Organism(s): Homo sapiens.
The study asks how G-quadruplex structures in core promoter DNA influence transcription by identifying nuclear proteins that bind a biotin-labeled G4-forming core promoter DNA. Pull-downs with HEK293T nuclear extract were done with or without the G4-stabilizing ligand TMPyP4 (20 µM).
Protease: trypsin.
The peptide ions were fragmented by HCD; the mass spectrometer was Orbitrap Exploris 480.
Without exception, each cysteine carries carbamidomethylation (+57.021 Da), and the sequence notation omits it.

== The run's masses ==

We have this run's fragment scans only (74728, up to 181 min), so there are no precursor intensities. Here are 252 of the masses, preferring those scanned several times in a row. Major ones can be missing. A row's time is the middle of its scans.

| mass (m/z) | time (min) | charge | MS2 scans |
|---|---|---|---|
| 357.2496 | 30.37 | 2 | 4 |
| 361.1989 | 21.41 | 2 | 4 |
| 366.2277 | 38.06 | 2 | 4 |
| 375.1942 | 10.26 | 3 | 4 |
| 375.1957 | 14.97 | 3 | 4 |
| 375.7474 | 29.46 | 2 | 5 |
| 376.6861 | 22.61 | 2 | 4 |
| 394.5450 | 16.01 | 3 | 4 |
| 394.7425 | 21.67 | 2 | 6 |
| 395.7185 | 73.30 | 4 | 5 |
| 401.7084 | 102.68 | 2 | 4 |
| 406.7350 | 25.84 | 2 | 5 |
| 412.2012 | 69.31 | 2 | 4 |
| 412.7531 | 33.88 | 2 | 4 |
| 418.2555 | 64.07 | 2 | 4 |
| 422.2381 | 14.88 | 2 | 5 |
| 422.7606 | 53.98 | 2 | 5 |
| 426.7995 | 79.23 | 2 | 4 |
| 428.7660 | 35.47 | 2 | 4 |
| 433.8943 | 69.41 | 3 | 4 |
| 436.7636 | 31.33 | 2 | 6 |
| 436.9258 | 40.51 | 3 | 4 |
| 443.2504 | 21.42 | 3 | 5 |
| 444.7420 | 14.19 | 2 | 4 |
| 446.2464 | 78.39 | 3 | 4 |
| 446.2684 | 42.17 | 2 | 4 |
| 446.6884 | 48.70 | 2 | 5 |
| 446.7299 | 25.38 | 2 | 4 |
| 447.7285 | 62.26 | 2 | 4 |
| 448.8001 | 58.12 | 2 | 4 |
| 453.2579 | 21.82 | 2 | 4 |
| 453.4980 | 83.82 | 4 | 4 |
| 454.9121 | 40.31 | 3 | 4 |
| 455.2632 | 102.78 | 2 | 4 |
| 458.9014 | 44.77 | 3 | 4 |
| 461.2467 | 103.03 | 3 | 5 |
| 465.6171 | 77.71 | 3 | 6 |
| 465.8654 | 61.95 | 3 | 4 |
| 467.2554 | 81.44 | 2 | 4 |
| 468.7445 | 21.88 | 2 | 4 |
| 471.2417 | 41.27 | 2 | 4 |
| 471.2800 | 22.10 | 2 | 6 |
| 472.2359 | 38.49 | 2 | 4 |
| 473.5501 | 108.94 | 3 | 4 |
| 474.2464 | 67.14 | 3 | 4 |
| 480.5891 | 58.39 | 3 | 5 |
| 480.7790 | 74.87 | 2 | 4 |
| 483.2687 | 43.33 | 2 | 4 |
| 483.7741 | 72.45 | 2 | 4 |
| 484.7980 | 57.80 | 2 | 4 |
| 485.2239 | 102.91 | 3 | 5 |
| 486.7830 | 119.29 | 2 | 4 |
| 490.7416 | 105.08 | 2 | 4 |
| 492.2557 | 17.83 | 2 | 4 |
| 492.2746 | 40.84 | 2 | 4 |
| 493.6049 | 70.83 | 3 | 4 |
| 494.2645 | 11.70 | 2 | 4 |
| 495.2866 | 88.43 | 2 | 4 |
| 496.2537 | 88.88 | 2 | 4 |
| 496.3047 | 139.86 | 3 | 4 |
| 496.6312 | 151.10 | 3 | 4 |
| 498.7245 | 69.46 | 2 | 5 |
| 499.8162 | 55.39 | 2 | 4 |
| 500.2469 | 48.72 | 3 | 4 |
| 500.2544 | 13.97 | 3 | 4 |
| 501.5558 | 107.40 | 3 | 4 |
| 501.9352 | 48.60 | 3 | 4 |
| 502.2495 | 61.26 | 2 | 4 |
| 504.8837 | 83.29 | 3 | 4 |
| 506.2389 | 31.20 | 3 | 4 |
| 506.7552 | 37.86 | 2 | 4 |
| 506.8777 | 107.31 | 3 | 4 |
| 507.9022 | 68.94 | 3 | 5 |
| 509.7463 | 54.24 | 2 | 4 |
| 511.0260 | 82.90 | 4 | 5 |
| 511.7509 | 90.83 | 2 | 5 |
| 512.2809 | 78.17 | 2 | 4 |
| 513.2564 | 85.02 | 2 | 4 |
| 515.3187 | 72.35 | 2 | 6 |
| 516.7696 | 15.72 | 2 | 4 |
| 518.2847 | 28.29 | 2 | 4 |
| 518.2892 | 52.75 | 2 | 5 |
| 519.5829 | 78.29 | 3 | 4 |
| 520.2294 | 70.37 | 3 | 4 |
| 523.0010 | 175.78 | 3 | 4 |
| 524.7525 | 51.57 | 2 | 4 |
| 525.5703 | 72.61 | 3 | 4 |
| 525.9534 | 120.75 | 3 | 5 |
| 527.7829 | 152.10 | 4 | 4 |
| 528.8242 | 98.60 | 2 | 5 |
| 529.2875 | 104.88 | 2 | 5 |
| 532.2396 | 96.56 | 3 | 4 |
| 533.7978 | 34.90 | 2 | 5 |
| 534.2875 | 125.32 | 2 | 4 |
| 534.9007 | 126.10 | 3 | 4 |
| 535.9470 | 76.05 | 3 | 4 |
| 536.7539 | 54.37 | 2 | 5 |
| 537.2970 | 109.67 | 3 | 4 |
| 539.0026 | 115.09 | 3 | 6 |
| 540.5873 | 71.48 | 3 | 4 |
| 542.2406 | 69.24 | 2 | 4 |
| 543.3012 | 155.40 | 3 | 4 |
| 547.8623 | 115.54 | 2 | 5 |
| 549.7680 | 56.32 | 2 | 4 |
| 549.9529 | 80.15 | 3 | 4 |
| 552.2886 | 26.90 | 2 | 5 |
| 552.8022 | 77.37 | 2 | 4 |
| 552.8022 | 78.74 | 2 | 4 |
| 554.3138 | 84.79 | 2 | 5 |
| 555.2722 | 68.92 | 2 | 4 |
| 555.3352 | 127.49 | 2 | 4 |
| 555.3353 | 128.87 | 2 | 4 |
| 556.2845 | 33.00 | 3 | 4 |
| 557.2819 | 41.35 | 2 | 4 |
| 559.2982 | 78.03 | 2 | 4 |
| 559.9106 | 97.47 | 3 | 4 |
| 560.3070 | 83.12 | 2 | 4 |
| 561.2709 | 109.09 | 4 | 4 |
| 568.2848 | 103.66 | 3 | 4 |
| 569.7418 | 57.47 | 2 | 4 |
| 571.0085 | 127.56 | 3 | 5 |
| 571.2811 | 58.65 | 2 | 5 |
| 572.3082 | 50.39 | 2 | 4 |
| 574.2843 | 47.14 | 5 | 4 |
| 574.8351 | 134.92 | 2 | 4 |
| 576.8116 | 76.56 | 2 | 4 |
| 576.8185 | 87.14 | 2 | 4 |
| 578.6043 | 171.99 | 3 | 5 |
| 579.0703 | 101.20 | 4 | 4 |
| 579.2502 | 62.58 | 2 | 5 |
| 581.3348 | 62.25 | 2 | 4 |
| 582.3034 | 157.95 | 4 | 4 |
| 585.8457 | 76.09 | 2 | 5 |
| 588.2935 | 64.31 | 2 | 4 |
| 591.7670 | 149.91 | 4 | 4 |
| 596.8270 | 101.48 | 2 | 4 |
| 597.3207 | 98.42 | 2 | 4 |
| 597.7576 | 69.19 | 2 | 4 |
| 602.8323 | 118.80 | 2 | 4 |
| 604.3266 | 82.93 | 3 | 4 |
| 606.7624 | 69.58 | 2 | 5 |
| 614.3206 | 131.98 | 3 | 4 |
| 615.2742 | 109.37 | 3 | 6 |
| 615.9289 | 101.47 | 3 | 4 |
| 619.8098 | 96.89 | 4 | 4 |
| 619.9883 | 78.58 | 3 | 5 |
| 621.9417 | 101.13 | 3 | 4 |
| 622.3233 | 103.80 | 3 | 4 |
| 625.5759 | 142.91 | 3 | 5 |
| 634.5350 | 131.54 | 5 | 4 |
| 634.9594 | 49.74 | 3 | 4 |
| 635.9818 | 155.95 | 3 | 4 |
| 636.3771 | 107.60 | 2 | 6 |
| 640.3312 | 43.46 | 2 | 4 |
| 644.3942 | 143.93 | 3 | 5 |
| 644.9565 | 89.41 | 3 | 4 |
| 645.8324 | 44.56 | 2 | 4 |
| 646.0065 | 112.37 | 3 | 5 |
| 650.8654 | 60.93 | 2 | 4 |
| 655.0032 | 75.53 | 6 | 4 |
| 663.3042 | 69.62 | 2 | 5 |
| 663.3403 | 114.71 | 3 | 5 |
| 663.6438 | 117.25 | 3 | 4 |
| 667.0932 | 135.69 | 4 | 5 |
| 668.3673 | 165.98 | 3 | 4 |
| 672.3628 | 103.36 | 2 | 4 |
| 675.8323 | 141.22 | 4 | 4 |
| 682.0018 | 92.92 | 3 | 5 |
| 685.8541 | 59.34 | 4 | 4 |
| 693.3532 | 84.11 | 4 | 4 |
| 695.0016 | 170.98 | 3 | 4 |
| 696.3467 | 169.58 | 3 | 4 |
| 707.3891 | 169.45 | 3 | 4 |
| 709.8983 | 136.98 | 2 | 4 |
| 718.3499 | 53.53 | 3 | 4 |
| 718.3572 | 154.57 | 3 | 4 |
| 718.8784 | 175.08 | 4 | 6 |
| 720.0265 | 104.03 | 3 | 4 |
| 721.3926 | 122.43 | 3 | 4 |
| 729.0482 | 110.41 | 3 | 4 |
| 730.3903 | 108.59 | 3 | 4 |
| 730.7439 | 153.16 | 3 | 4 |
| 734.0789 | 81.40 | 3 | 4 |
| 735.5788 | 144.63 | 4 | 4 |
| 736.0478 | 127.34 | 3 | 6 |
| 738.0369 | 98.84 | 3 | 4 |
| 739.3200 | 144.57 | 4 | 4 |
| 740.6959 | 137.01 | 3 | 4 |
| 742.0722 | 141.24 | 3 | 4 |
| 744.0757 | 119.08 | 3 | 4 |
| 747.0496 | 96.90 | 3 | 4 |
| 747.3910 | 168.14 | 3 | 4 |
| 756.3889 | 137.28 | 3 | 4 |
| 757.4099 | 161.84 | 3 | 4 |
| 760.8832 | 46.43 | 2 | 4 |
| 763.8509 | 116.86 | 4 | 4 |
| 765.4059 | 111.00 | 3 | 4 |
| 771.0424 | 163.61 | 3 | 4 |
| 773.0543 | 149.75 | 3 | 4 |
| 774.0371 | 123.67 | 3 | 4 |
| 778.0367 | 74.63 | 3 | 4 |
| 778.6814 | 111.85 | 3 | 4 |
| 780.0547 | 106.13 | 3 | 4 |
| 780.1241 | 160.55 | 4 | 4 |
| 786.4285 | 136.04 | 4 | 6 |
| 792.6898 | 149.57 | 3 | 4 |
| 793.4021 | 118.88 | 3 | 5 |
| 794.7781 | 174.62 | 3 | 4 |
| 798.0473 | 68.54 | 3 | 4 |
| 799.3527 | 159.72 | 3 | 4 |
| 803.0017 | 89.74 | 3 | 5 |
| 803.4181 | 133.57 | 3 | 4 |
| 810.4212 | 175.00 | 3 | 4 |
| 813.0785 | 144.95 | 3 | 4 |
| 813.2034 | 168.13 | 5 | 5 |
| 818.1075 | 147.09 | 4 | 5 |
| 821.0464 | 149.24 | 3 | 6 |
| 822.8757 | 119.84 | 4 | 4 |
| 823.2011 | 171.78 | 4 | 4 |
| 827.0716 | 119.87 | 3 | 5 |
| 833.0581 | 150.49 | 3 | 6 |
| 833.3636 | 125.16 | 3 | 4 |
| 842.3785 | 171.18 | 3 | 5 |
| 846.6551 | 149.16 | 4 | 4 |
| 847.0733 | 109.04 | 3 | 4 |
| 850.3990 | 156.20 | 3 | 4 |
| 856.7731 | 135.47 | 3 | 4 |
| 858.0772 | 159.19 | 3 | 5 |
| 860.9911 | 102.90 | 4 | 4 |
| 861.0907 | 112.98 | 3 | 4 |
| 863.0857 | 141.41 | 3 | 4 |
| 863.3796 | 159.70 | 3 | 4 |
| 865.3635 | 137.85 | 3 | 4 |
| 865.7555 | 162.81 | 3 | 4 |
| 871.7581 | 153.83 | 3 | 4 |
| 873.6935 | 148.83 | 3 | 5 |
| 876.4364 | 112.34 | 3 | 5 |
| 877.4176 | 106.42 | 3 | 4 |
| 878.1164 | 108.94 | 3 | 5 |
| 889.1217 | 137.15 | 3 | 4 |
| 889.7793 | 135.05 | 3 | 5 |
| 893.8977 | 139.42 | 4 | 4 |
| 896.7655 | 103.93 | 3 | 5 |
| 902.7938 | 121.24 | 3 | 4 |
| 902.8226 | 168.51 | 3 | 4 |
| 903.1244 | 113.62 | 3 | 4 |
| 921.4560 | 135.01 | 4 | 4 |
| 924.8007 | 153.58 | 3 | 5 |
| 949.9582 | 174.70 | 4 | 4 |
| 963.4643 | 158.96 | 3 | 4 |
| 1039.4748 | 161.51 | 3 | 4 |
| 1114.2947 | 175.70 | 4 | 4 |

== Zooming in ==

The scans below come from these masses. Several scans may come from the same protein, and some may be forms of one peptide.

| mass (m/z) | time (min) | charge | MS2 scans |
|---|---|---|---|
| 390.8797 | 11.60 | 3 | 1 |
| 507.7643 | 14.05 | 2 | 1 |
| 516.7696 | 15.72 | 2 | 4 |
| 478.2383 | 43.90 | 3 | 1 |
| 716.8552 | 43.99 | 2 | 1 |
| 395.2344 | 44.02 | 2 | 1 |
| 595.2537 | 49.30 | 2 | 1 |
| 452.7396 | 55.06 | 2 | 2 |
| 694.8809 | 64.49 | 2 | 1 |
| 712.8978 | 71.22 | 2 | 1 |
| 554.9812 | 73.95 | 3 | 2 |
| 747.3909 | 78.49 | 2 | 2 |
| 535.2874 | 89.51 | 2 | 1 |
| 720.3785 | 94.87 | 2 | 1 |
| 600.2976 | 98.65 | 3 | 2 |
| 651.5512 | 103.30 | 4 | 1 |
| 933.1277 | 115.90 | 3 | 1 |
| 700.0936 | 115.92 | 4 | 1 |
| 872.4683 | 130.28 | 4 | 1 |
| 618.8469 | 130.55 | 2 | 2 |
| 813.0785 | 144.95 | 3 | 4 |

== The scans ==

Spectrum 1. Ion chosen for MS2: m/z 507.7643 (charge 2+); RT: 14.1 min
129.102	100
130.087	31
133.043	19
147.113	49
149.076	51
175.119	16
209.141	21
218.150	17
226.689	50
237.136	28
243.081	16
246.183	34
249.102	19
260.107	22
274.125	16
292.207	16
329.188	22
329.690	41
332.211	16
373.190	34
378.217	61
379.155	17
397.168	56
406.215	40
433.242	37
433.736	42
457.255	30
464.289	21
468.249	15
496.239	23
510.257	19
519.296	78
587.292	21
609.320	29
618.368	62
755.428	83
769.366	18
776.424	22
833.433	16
Candidate peptides:
#1 MQHVICVK 99%
Source protein: DDB1- and CUL4-associated factor 13 (DCAF13, Q9NV06)
Marked peaks: 129.102 is y1-H2O, 130.087 is y1-NH3, 133.043 is C(cam) immonium, 147.113 is y1, 209.141 is int. HV-CO, 237.136 is int. HV, 243.081 is b2-NH3, 246.183 is y2, 260.107 is b2, 274.125 is int. IC, 373.190 is int. VIC, 378.217 is y6^2+, 379.155 is b3-H2O, 397.168 is b3, 406.215 is y3, 433.736 is y7-NH3^2+, 496.239 is b4, 519.296 is y4, 609.320 is b5, 618.368 is y5, 755.428 is y6

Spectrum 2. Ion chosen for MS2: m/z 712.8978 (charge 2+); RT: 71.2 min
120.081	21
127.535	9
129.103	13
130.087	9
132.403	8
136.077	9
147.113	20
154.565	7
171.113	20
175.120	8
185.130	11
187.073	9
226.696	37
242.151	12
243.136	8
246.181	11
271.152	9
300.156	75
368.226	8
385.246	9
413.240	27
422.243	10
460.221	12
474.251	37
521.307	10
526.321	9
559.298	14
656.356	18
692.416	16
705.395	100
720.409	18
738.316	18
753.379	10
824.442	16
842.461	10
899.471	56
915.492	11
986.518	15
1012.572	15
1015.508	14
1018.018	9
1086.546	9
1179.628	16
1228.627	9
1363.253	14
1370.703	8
Candidate peptides:
#1 LGELLGHPSFQVK 99%
Source protein: Nucleolar complex protein 4 homolog (NOC4L, Q9BVI4)
Marked peaks: 120.081 is F immonium, 129.103 is y1-H2O, 130.087 is y1-NH3, 147.113 is y1, 171.113 is b2, 187.073 is int. GE, 243.136 is int. EL, 246.181 is y2, 300.156 is b3, 385.246 is a4, 413.240 is b4, 460.221 is int. PSFQ, 521.307 is y4, 526.321 is b5, 656.356 is y12^2+, 705.395 is y6, 720.409 is b7, 824.442 is y7-H2O, 842.461 is y7, 899.471 is y8, 1012.572 is y9, 1179.628 is b11

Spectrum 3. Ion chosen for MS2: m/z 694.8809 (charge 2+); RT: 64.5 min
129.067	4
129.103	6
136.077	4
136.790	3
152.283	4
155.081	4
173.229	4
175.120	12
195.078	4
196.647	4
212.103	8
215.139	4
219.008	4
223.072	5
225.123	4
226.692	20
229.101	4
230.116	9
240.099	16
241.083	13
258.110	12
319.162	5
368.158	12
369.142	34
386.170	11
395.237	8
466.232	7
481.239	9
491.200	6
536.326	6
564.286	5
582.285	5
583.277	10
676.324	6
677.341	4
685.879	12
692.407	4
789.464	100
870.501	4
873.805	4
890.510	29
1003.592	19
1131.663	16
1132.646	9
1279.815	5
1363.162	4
Candidate peptides:
#1 QEQLTPGVVYVR 99%
Source protein: MKI67 FHA domain-interacting nucleolar phosphoprotein (NIFK, Q9BYG3)
Marked peaks: 136.077 is Y immonium, 155.081 is int. PG, 175.120 is y1, 215.139 is int. LT, 230.116 is a2, 240.099 is b2-H2O, 241.083 is b2-NH3, 258.110 is b2, 368.158 is b3-H2O, 369.142 is b3-NH3, 386.170 is b3, 395.237 is y7^2+, 481.239 is b4-H2O, 536.326 is y4, 582.285 is b5-H2O, 583.277 is b5-NH3, 685.879 is prec-H2O^2+, 692.407 is y6, 789.464 is y7, 890.510 is y8, 1003.592 is y9, 1131.663 is y10

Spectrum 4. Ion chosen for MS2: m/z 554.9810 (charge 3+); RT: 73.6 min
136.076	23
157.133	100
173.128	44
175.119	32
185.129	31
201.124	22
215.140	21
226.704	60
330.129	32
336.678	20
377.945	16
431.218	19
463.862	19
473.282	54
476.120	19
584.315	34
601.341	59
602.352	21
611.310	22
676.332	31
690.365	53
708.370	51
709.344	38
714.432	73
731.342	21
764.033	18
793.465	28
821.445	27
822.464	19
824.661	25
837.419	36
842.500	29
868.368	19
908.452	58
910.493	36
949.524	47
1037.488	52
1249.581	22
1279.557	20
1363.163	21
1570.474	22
Candidate peptides:
#1 RTIYSSLQLQALNR 90%
Source protein: Homeobox protein DLX-1 (DLX1, P56177)
Marked peaks: 136.076 is Y immonium, 175.119 is y1, 473.282 is y4, 584.315 is y5-NH3, 601.341 is y5, 690.365 is b6-H2O, 708.370 is b6, 714.432 is y6, 821.445 is b7, 842.500 is y7, 949.524 is b8

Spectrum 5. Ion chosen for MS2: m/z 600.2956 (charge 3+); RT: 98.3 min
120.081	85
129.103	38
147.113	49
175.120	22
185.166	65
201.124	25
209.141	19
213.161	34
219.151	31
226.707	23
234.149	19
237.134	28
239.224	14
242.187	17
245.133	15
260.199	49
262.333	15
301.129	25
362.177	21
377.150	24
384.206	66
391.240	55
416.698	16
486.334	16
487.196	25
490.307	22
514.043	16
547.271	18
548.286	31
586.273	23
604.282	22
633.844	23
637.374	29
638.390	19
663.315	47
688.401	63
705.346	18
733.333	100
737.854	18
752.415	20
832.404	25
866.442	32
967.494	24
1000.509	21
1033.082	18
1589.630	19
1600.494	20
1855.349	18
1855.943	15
Candidate peptides:
#1 FVHYGEVTNDFVMLK 90%
Source protein: Large ribosomal subunit protein uL3 (RPL3, P39023)
Marked peaks: 120.081 is F immonium, 129.103 is y1-H2O, 147.113 is y1, 201.124 is int. VT, 209.141 is int. VH-CO, 219.151 is a2, 237.134 is int. VH, 242.187 is y2-H2O, 245.133 is int. ML, 260.199 is y2, 301.129 is int. HY, 377.150 is int. NDF, 384.206 is b3, 391.240 is y3, 416.698 is b7^2+, 487.196 is int. HYGE, 490.307 is y4, 547.271 is b4, 586.273 is b5-H2O, 604.282 is b5, 637.374 is y5, 733.333 is b6, 752.415 is y6, 832.404 is b7, 866.442 is y7, 967.494 is y8

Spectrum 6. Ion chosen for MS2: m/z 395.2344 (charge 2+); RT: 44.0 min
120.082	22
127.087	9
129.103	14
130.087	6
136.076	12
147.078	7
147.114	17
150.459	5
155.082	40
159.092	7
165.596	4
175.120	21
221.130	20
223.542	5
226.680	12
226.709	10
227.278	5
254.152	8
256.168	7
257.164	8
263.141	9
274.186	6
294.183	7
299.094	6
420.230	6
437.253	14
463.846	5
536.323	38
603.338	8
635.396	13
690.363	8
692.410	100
Compared with scan 3, the neutral mass is about 599.29 Da lighter. The peaks in common include that scan's y1, y4 and y6.
Candidate peptides:
#1 PGVVYVR 99%
Source protein: MKI67 FHA domain-interacting nucleolar phosphoprotein (NIFK, Q9BYG3)
Marked peaks: 127.087 is a2, 136.076 is Y immonium, 155.082 is b2, 175.120 is y1, 254.152 is b3, 256.168 is int. GVV, 257.164 is y2-NH3, 263.141 is int. VY, 274.186 is y2, 420.230 is y3-NH3, 437.253 is y3, 536.323 is y4, 635.396 is y5, 692.410 is y6

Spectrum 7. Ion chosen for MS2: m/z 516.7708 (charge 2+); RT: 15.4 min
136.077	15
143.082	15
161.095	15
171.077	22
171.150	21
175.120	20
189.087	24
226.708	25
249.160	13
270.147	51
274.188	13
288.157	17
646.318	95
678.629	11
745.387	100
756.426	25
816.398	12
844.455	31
Candidate peptides:
#1 STVVEGGEVR 99%
Source protein: Homeobox protein DLX-1 (DLX1, P56177)
Marked peaks: 161.095 is a2, 171.077 is b2-H2O, 175.120 is y1, 189.087 is b2, 270.147 is b3-H2O, 274.188 is y2, 288.157 is b3, 646.318 is y6, 745.387 is y7, 844.455 is y8

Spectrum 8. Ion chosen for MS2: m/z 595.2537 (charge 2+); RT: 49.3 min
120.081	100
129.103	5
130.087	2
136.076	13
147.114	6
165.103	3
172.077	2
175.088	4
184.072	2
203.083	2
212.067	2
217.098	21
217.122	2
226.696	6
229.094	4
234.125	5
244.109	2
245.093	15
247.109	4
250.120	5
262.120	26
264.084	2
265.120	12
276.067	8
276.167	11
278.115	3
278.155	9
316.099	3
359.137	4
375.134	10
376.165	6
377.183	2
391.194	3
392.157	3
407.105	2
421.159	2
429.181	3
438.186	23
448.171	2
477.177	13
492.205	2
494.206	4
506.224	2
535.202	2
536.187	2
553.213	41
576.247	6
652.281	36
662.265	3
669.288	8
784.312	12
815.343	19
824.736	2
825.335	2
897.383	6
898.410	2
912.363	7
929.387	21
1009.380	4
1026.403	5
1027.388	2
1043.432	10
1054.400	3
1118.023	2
Candidate peptides:
#1 EYLDYDDTR 90%
Source protein: Nucleolar complex protein 4 homolog (NOC4L, Q9BVI4)
Marked peaks: 136.076 is Y immonium, 265.120 is a2, 276.167 is y2, 391.194 is y3, 506.224 is y4, 669.288 is y5, 784.312 is y6, 1043.432 is y8-NH3

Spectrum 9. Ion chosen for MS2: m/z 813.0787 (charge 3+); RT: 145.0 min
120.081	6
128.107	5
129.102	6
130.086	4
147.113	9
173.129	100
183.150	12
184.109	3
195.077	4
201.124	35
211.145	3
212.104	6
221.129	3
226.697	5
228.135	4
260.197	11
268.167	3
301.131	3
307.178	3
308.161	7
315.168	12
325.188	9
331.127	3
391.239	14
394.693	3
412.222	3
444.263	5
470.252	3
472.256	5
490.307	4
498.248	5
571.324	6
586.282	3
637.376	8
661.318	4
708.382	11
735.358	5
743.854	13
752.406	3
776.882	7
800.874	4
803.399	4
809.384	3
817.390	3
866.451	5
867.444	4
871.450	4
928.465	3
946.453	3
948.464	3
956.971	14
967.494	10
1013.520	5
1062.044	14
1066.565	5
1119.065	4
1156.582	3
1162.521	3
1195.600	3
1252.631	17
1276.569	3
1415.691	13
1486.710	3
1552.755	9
Against scan 5, the neutral mass is about 638.35 Da heavier. Shared peaks include scan 5's y1, y2, y3, y4, y5, y6, y7 and y8.
Candidate peptides:
#1 SINPLGGFVHYGEVTNDFVMLK 99%
Source protein: Large ribosomal subunit protein uL3 (RPL3, P39023)
Marked peaks: 120.081 is F immonium, 129.102 is y1-H2O, 130.086 is y1-NH3, 147.113 is y1, 173.129 is a2, 183.150 is int. PL-CO, 184.109 is int. NP-CO, 201.124 is b2, 211.145 is int. PL, 212.104 is int. NP, 228.135 is int. IN, 260.197 is y2, 268.167 is int. PLG, 301.131 is int. HY, 315.168 is b3, 325.188 is int. INP, 331.127 is int. TND, 391.239 is y3, 412.222 is b4, 472.256 is int. PLGGF, 490.307 is y4, 571.324 is int. PLGGFV, 637.376 is y5, 752.406 is y6, 776.882 is y13^2+, 866.451 is y7, 928.465 is y16^2+, 948.464 is y17-NH3^2+, 956.971 is y17^2+, 967.494 is y8, 1013.520 is y18^2+, 1062.044 is y19^2+, 1066.565 is y9, 1119.065 is y20^2+, 1195.600 is y10, 1252.631 is y11, 1415.691 is y12, 1552.755 is y13

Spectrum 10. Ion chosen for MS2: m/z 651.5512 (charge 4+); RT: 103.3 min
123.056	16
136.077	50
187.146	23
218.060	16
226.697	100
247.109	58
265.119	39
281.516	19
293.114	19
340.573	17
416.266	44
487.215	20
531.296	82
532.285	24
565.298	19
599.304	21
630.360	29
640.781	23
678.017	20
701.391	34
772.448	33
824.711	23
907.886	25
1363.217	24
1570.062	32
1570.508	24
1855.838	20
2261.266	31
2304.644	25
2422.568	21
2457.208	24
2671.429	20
Candidate peptides:
#1 EYLDYDDTRYHTMQAAVDAVAR 60%
Source protein: Nucleolar complex protein 4 homolog (NOC4L, Q9BVI4), if the peptide is right
Marked peaks: 136.077 is Y immonium, 265.119 is a2, 293.114 is b2, 416.266 is y4, 531.296 is y5, 630.360 is y6, 701.391 is y7, 772.448 is y8, 907.886 is b14-NH3^2+

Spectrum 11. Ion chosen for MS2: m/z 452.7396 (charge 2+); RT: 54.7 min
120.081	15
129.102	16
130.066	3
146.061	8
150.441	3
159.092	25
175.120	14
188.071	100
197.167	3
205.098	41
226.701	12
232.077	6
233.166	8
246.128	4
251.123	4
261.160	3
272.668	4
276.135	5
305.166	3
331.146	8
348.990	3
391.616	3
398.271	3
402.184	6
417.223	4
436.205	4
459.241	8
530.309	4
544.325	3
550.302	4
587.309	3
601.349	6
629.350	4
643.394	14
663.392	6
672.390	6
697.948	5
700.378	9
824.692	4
Candidate peptides:
#1 KVACIGAW 60%
Source protein: Large ribosomal subunit protein uL3 (RPL3, P39023) (or a close relative), if the peptide is right
Marked peaks: 159.092 is W immonium, 205.098 is y1, 276.135 is y2, 331.146 is int. VAC, 402.184 is int. ACIG, 459.241 is b4, 601.349 is a6, 629.350 is b6, 672.390 is a7, 700.378 is b7

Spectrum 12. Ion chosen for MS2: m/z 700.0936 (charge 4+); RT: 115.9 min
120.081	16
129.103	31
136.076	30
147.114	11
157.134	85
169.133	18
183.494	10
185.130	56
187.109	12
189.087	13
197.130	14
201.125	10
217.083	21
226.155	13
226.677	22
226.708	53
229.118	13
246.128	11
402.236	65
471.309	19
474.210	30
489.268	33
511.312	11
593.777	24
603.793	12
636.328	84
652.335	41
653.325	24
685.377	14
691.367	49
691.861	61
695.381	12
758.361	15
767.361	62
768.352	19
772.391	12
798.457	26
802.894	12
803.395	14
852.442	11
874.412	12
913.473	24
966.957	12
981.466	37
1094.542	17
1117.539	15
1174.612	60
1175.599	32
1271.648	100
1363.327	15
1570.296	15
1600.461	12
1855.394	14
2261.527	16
Candidate peptides:
#1 ALDTPVMVHMDHVSAVLDVDYSPTGK 90%
Source protein: DDB1- and CUL4-associated factor 13 (DCAF13, Q9NV06)
Marked peaks: 129.103 is y1-H2O, 136.076 is Y immonium, 147.114 is y1, 157.134 is a2, 185.130 is b2, 187.109 is y2-NH3, 402.236 is y4, 489.268 is y5, 652.335 is y6, 758.361 is b14-H2O^2+, 767.361 is y7, 802.894 is b15^2+, 803.395 is b15^2+ M+1, 981.466 is y9, 1094.542 is y10, 1175.599 is y11-H2O

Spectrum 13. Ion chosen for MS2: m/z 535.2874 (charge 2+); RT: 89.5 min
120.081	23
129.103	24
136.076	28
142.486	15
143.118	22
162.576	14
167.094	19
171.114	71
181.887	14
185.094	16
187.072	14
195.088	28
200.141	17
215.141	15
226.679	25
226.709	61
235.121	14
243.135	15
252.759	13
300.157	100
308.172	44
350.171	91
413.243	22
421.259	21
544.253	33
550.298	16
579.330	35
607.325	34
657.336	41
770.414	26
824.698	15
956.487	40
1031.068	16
Relative to scan 2, this peptide measures about 355.22 Da lighter. Shared peaks include scan 2's b2, b3 and b4. Shifted by that mass: scan 2's y6 to 350.171 (y3 here), y8 to 544.253 (y5 here), y9 to 657.336 (y6 here).
Candidate peptides:
#1 LGELLGHPSF 99%
Source protein: Nucleolar complex protein 4 homolog (NOC4L, Q9BVI4)
Marked peaks: 120.081 is F immonium, 143.118 is a2, 167.094 is int. GH-CO, 171.114 is b2, 185.094 is int. PS, 187.072 is int. GE, 195.088 is int. GH, 215.141 is int. EL-CO, 235.121 is int. HP, 243.135 is int. EL, 300.157 is b3, 308.172 is int. LGH, 350.171 is y3, 413.243 is b4, 421.259 is int. LLGH, 544.253 is y5, 657.336 is y6, 770.414 is y7, 956.487 is y9

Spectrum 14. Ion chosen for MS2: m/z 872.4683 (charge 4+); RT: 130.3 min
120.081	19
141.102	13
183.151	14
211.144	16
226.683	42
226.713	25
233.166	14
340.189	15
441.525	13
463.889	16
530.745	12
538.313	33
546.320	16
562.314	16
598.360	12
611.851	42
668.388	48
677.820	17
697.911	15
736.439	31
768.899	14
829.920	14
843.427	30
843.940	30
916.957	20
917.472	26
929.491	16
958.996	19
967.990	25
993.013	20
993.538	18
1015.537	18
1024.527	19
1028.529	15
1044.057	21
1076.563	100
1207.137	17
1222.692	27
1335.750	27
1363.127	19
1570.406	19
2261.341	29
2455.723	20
Candidate peptides:
#1 KKGPEPVPLEFIPAQGLLGRPGELCAQHFTLS 60%
Source protein: Nucleolar complex protein 4 homolog (NOC4L, Q9BVI4), if the peptide is right
Marked peaks: 120.081 is F immonium, 340.189 is int. PLE, 538.313 is b10^2+, 611.851 is b11^2+, 668.388 is b12^2+, 736.439 is b7, 843.427 is y15^2+, 1076.563 is y20^2+, 1222.692 is b11, 1335.750 is b12

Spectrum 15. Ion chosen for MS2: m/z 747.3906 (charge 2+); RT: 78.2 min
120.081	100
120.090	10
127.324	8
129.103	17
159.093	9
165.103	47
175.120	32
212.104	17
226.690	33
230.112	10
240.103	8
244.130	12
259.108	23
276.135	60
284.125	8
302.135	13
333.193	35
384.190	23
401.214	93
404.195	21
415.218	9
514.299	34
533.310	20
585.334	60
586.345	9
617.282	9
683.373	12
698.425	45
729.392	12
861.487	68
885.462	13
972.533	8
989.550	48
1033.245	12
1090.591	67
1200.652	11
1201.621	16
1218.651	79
Candidate peptides:
#1 FQQTQYLALPER 99%
Source protein: Homeobox protein DLX-1 (DLX1, P56177) (or a close relative)
Marked peaks: 120.081 is F immonium, 175.120 is y1, 259.108 is b2-NH3, 276.135 is b2, 384.190 is y3-NH3, 401.214 is y3, 404.195 is b3, 514.299 is y4, 585.334 is y5, 698.425 is y6, 861.487 is y7, 989.550 is y8, 1090.591 is y9, 1200.652 is y10-H2O, 1201.621 is y10-NH3, 1218.651 is y10

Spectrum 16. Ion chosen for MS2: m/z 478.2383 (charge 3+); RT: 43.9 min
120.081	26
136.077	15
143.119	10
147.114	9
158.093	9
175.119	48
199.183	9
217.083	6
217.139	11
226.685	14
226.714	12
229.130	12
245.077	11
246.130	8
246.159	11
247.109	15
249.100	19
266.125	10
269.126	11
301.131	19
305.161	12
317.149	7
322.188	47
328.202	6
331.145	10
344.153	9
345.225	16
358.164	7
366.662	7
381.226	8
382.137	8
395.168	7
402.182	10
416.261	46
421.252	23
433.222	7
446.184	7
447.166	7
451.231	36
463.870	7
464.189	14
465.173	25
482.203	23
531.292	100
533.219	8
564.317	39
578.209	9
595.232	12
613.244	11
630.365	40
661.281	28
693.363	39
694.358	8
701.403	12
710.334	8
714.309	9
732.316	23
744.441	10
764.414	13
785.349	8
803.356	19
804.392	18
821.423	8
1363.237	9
Candidate peptides:
#1 YHTMQAAVDAVAR 99%
Source protein: Nucleolar complex protein 4 homolog (NOC4L, Q9BVI4)
Marked peaks: 136.077 is Y immonium, 158.093 is y1-NH3, 175.119 is y1, 229.130 is y2-NH3, 246.159 is y2, 301.131 is b2, 328.202 is y3-NH3, 331.145 is b5^2+, 345.225 is y3, 366.662 is b6^2+, 402.182 is b3, 416.261 is y4, 531.292 is y5, 533.219 is b4, 630.365 is y6, 661.281 is b5, 701.403 is y7, 714.309 is b6-H2O, 732.316 is b6, 785.349 is b7-H2O, 803.356 is b7
Likely also present: QHESMQELEFR, 3+, precursor 478.55. Ions: 266.125 is b2, 322.188 is y2, 395.168 is b3, 451.231 is y3, 482.203 is b4, 564.317 is y4, 613.244 is b5, 693.363 is y5, 821.423 is y6

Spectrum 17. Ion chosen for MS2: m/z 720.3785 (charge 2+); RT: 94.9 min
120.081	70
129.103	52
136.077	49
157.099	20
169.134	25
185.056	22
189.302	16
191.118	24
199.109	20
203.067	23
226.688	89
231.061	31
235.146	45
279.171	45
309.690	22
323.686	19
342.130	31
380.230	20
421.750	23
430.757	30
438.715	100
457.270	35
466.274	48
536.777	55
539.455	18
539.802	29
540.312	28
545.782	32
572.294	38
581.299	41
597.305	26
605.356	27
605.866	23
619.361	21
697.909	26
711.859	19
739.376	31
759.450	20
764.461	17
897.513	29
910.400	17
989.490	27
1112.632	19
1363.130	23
Candidate peptides:
#1 DDPSKPVHLTAFL 99%
Source protein: Large ribosomal subunit protein uL3 (RPL3, P39023)
Marked peaks: 120.081 is F immonium, 203.067 is a2, 231.061 is b2, 279.171 is y2, 438.715 is b8^2+, 536.777 is b10-H2O^2+, 545.782 is b10^2+, 572.294 is b11-H2O^2+, 581.299 is b11^2+, 605.356 is y11^2+, 619.361 is int. PVHLTA, 711.859 is prec-NH3^2+, 739.376 is b7, 897.513 is y8, 989.490 is b9, 1112.632 is y10

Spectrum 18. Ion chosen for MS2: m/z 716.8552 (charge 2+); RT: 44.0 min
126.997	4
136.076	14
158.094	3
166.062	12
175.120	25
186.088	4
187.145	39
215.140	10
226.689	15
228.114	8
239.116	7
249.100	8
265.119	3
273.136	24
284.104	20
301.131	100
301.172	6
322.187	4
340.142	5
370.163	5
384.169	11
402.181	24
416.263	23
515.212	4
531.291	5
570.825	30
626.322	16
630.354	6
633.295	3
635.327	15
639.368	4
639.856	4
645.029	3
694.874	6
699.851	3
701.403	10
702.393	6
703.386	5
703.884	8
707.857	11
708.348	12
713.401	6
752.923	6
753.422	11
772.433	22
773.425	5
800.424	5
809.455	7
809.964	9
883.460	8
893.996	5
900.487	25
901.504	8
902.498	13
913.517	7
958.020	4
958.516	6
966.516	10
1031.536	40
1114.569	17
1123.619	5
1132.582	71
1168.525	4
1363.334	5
Same neutral mass as scan 16, at another charge and at about the same time. Recurring here: scan 16's b2, b3, y1, y4, y5, y6 and y7.
Candidate peptides:
#1 YHTMQAAVDAVAR 99%
Source protein: Nucleolar complex protein 4 homolog (NOC4L, Q9BVI4)
Marked peaks: 136.076 is Y immonium, 158.094 is y1-NH3, 175.120 is y1, 239.116 is int. HT, 273.136 is a2, 301.131 is b2, 384.169 is b3-H2O, 402.181 is b3, 416.263 is y4, 515.212 is b4-H2O, 531.291 is y5, 626.322 is y12-H2O^2+, 630.354 is y6, 635.327 is y12^2+, 701.403 is y7, 707.857 is prec-H2O^2+, 708.348 is prec-NH3^2+, 772.433 is y8, 883.460 is y9-NH3, 900.487 is y9, 1031.536 is y10, 1114.569 is y11-H2O, 1132.582 is y11

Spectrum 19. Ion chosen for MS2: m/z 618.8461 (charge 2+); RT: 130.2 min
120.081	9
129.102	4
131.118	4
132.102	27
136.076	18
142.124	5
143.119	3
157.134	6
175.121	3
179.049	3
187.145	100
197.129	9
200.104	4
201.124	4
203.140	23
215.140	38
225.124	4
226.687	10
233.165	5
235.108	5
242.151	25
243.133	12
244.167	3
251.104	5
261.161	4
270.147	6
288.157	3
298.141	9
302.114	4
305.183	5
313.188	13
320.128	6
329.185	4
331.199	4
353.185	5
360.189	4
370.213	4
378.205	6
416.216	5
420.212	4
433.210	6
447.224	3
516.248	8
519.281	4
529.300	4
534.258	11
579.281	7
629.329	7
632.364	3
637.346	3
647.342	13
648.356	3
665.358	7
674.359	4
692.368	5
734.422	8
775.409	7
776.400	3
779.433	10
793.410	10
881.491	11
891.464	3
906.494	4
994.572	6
Candidate peptides:
#1 TIYSSLQLQAL 99%
Source protein: Homeobox protein DLX-1 (DLX1, P56177) (or a close relative)
Marked peaks: 132.102 is y1, 136.076 is Y immonium, 187.145 is a2, 197.129 is b2-H2O, 200.104 is int. QA, 201.124 is int. SL, 203.140 is y2, 215.140 is b2, 242.151 is int. LQ, 251.104 is int. YS, 270.147 is int. SSL-H2O, 288.157 is int. SSL, 313.188 is y3-H2O, 329.185 is int. SLQ, 331.199 is y3, 360.189 is b3-H2O, 378.205 is b3, 416.216 is int. SSLQ, 447.224 is b4-H2O, 534.258 is b5-H2O, 647.342 is b6-H2O, 665.358 is b6, 775.409 is b7-H2O, 793.410 is b7, 906.494 is b8

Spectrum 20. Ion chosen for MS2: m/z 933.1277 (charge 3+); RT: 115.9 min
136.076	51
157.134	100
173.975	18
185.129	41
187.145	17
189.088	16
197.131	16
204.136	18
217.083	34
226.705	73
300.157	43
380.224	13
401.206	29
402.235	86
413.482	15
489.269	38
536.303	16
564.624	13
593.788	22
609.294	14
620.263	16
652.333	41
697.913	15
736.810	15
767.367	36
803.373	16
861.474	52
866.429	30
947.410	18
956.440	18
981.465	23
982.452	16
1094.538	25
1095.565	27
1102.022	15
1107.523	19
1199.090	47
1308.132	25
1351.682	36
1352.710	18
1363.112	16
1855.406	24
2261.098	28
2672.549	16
Same neutral mass as scan 12, at another charge and at about the same time. Recurring here: that scan's b2, y4, y5, y6, y7, y9 and y10.
Candidate peptides:
#1 ALDTPVMVHMDHVSAVLDVDYSPTGK 90%
Source protein: DDB1- and CUL4-associated factor 13 (DCAF13, Q9NV06)
Marked peaks: 136.076 is Y immonium, 157.134 is a2, 185.129 is b2, 189.088 is int. DT-CO, 197.131 is int. PV, 204.136 is y2, 217.083 is int. DT, 300.157 is b3, 401.206 is b4, 402.235 is y4, 489.269 is y5, 652.333 is y6, 767.367 is y7, 866.429 is y8, 981.465 is y9, 1094.538 is y10, 1199.090 is y22^2+, 1351.682 is y13

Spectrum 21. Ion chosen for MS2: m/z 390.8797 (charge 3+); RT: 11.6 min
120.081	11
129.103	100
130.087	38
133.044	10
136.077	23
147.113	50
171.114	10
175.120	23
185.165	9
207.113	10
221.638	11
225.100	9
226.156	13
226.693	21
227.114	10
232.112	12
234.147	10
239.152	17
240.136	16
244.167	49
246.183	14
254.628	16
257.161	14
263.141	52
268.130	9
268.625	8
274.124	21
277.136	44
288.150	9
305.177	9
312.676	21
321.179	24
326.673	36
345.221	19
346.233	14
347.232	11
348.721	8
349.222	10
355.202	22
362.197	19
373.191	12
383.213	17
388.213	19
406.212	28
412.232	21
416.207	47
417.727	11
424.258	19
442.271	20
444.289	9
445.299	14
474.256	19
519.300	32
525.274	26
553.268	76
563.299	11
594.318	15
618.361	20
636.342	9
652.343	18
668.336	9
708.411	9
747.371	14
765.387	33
Compared with scan 1, the neutral mass is about 156.10 Da heavier. Recurring here: scan 1's y1, y2, y3, y4 and y5. Shifted by that mass: scan 1's b2 to 416.207 (b3 here), b3 to 553.268 (b4 here), b4 to 652.343 (b5 here).
Candidate peptides:
#1 RMQHVICVK 99%
Source protein: DDB1- and CUL4-associated factor 13 (DCAF13, Q9NV06)
Marked peaks: 129.103 is y1-H2O, 130.087 is y1-NH3, 133.044 is C(cam) immonium, 147.113 is y1, 246.183 is y2, 268.130 is b4-H2O^2+, 268.625 is b4-NH3^2+, 277.136 is b4^2+, 288.150 is b2, 326.673 is b5^2+, 373.191 is int. VIC, 383.213 is b6^2+, 388.213 is a3, 406.212 is y3, 416.207 is b3, 519.300 is y4, 525.274 is a4, 553.268 is b4, 618.361 is y5, 652.343 is b5

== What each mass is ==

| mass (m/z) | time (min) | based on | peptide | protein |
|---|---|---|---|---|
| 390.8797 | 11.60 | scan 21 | RMQHVICVK | DCAF13 |
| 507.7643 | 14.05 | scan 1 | MQHVICVK | DCAF13 |
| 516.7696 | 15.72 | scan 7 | STVVEGGEVR | DLX1 |
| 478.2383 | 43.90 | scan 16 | YHTMQAAVDAVAR | NOC4L |
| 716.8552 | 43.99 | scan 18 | YHTMQAAVDAVAR | NOC4L |
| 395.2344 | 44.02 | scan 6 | PGVVYVR | NIFK |
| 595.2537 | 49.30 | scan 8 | EYLDYDDTR | NOC4L |
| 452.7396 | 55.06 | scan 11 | KVACIGAW (uncertain) | RPL3 (or a close relative), if the peptide is right |
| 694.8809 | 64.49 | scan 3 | QEQLTPGVVYVR | NIFK |
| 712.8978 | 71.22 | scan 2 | LGELLGHPSFQVK | NOC4L |
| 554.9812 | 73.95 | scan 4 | RTIYSSLQLQALNR | DLX1 |
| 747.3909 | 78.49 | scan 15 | FQQTQYLALPER | DLX1 (or a close relative) |
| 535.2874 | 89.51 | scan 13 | LGELLGHPSF | NOC4L |
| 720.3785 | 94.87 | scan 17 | DDPSKPVHLTAFL | RPL3 |
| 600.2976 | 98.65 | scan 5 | FVHYGEVTNDFVMLK | RPL3 |
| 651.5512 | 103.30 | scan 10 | EYLDYDDTRYHTMQAAVDAVAR (uncertain) | NOC4L, if the peptide is right |
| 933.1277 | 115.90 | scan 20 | ALDTPVMVHMDHVSAVLDVDYSPTGK | DCAF13 |
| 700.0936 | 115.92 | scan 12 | ALDTPVMVHMDHVSAVLDVDYSPTGK | DCAF13 |
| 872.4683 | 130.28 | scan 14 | KKGPEPVPLEFIPAQGLLGRPGELCAQHFTLS (uncertain) | NOC4L, if the peptide is right |
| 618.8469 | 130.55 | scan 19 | TIYSSLQLQAL | DLX1 (or a close relative) |
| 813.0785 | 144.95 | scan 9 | SINPLGGFVHYGEVTNDFVMLK | RPL3 |

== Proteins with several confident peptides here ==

- Scans 1, 12, 20 and 21: 3 peptides of DDB1- and CUL4-associated factor 13 (DCAF13, Q9NV06). These scans cover residues 270-295 and 324-332 of its 445 residues.
- Scans 2, 8, 13, 16 and 18: 4 peptides of Nucleolar complex protein 4 homolog (NOC4L, Q9BVI4). These scans cover residues 103-115 and 173-194 of its 516 residues. Scans 10 and 14 may belong here too.
- Scans 3 and 6: 2 peptides of MKI67 FHA domain-interacting nucleolar phosphoprotein (NIFK, Q9BYG3). These scans cover residues 39-50 of its 293 residues.
- Scans 4, 7, 15 and 19: 4 peptides of Homeobox protein DLX-1 (DLX1, P56177). These scans cover residues 111-120, 132-145 and 147-158 of its 255 residues. 2 of the peptides could also come from a close relative.
- Scans 5, 9 and 17: 3 peptides of Large ribosomal subunit protein uL3 (RPL3, P39023). These scans cover residues 35-47 and 313-334 of its 403 residues. Scan 11 may belong here too.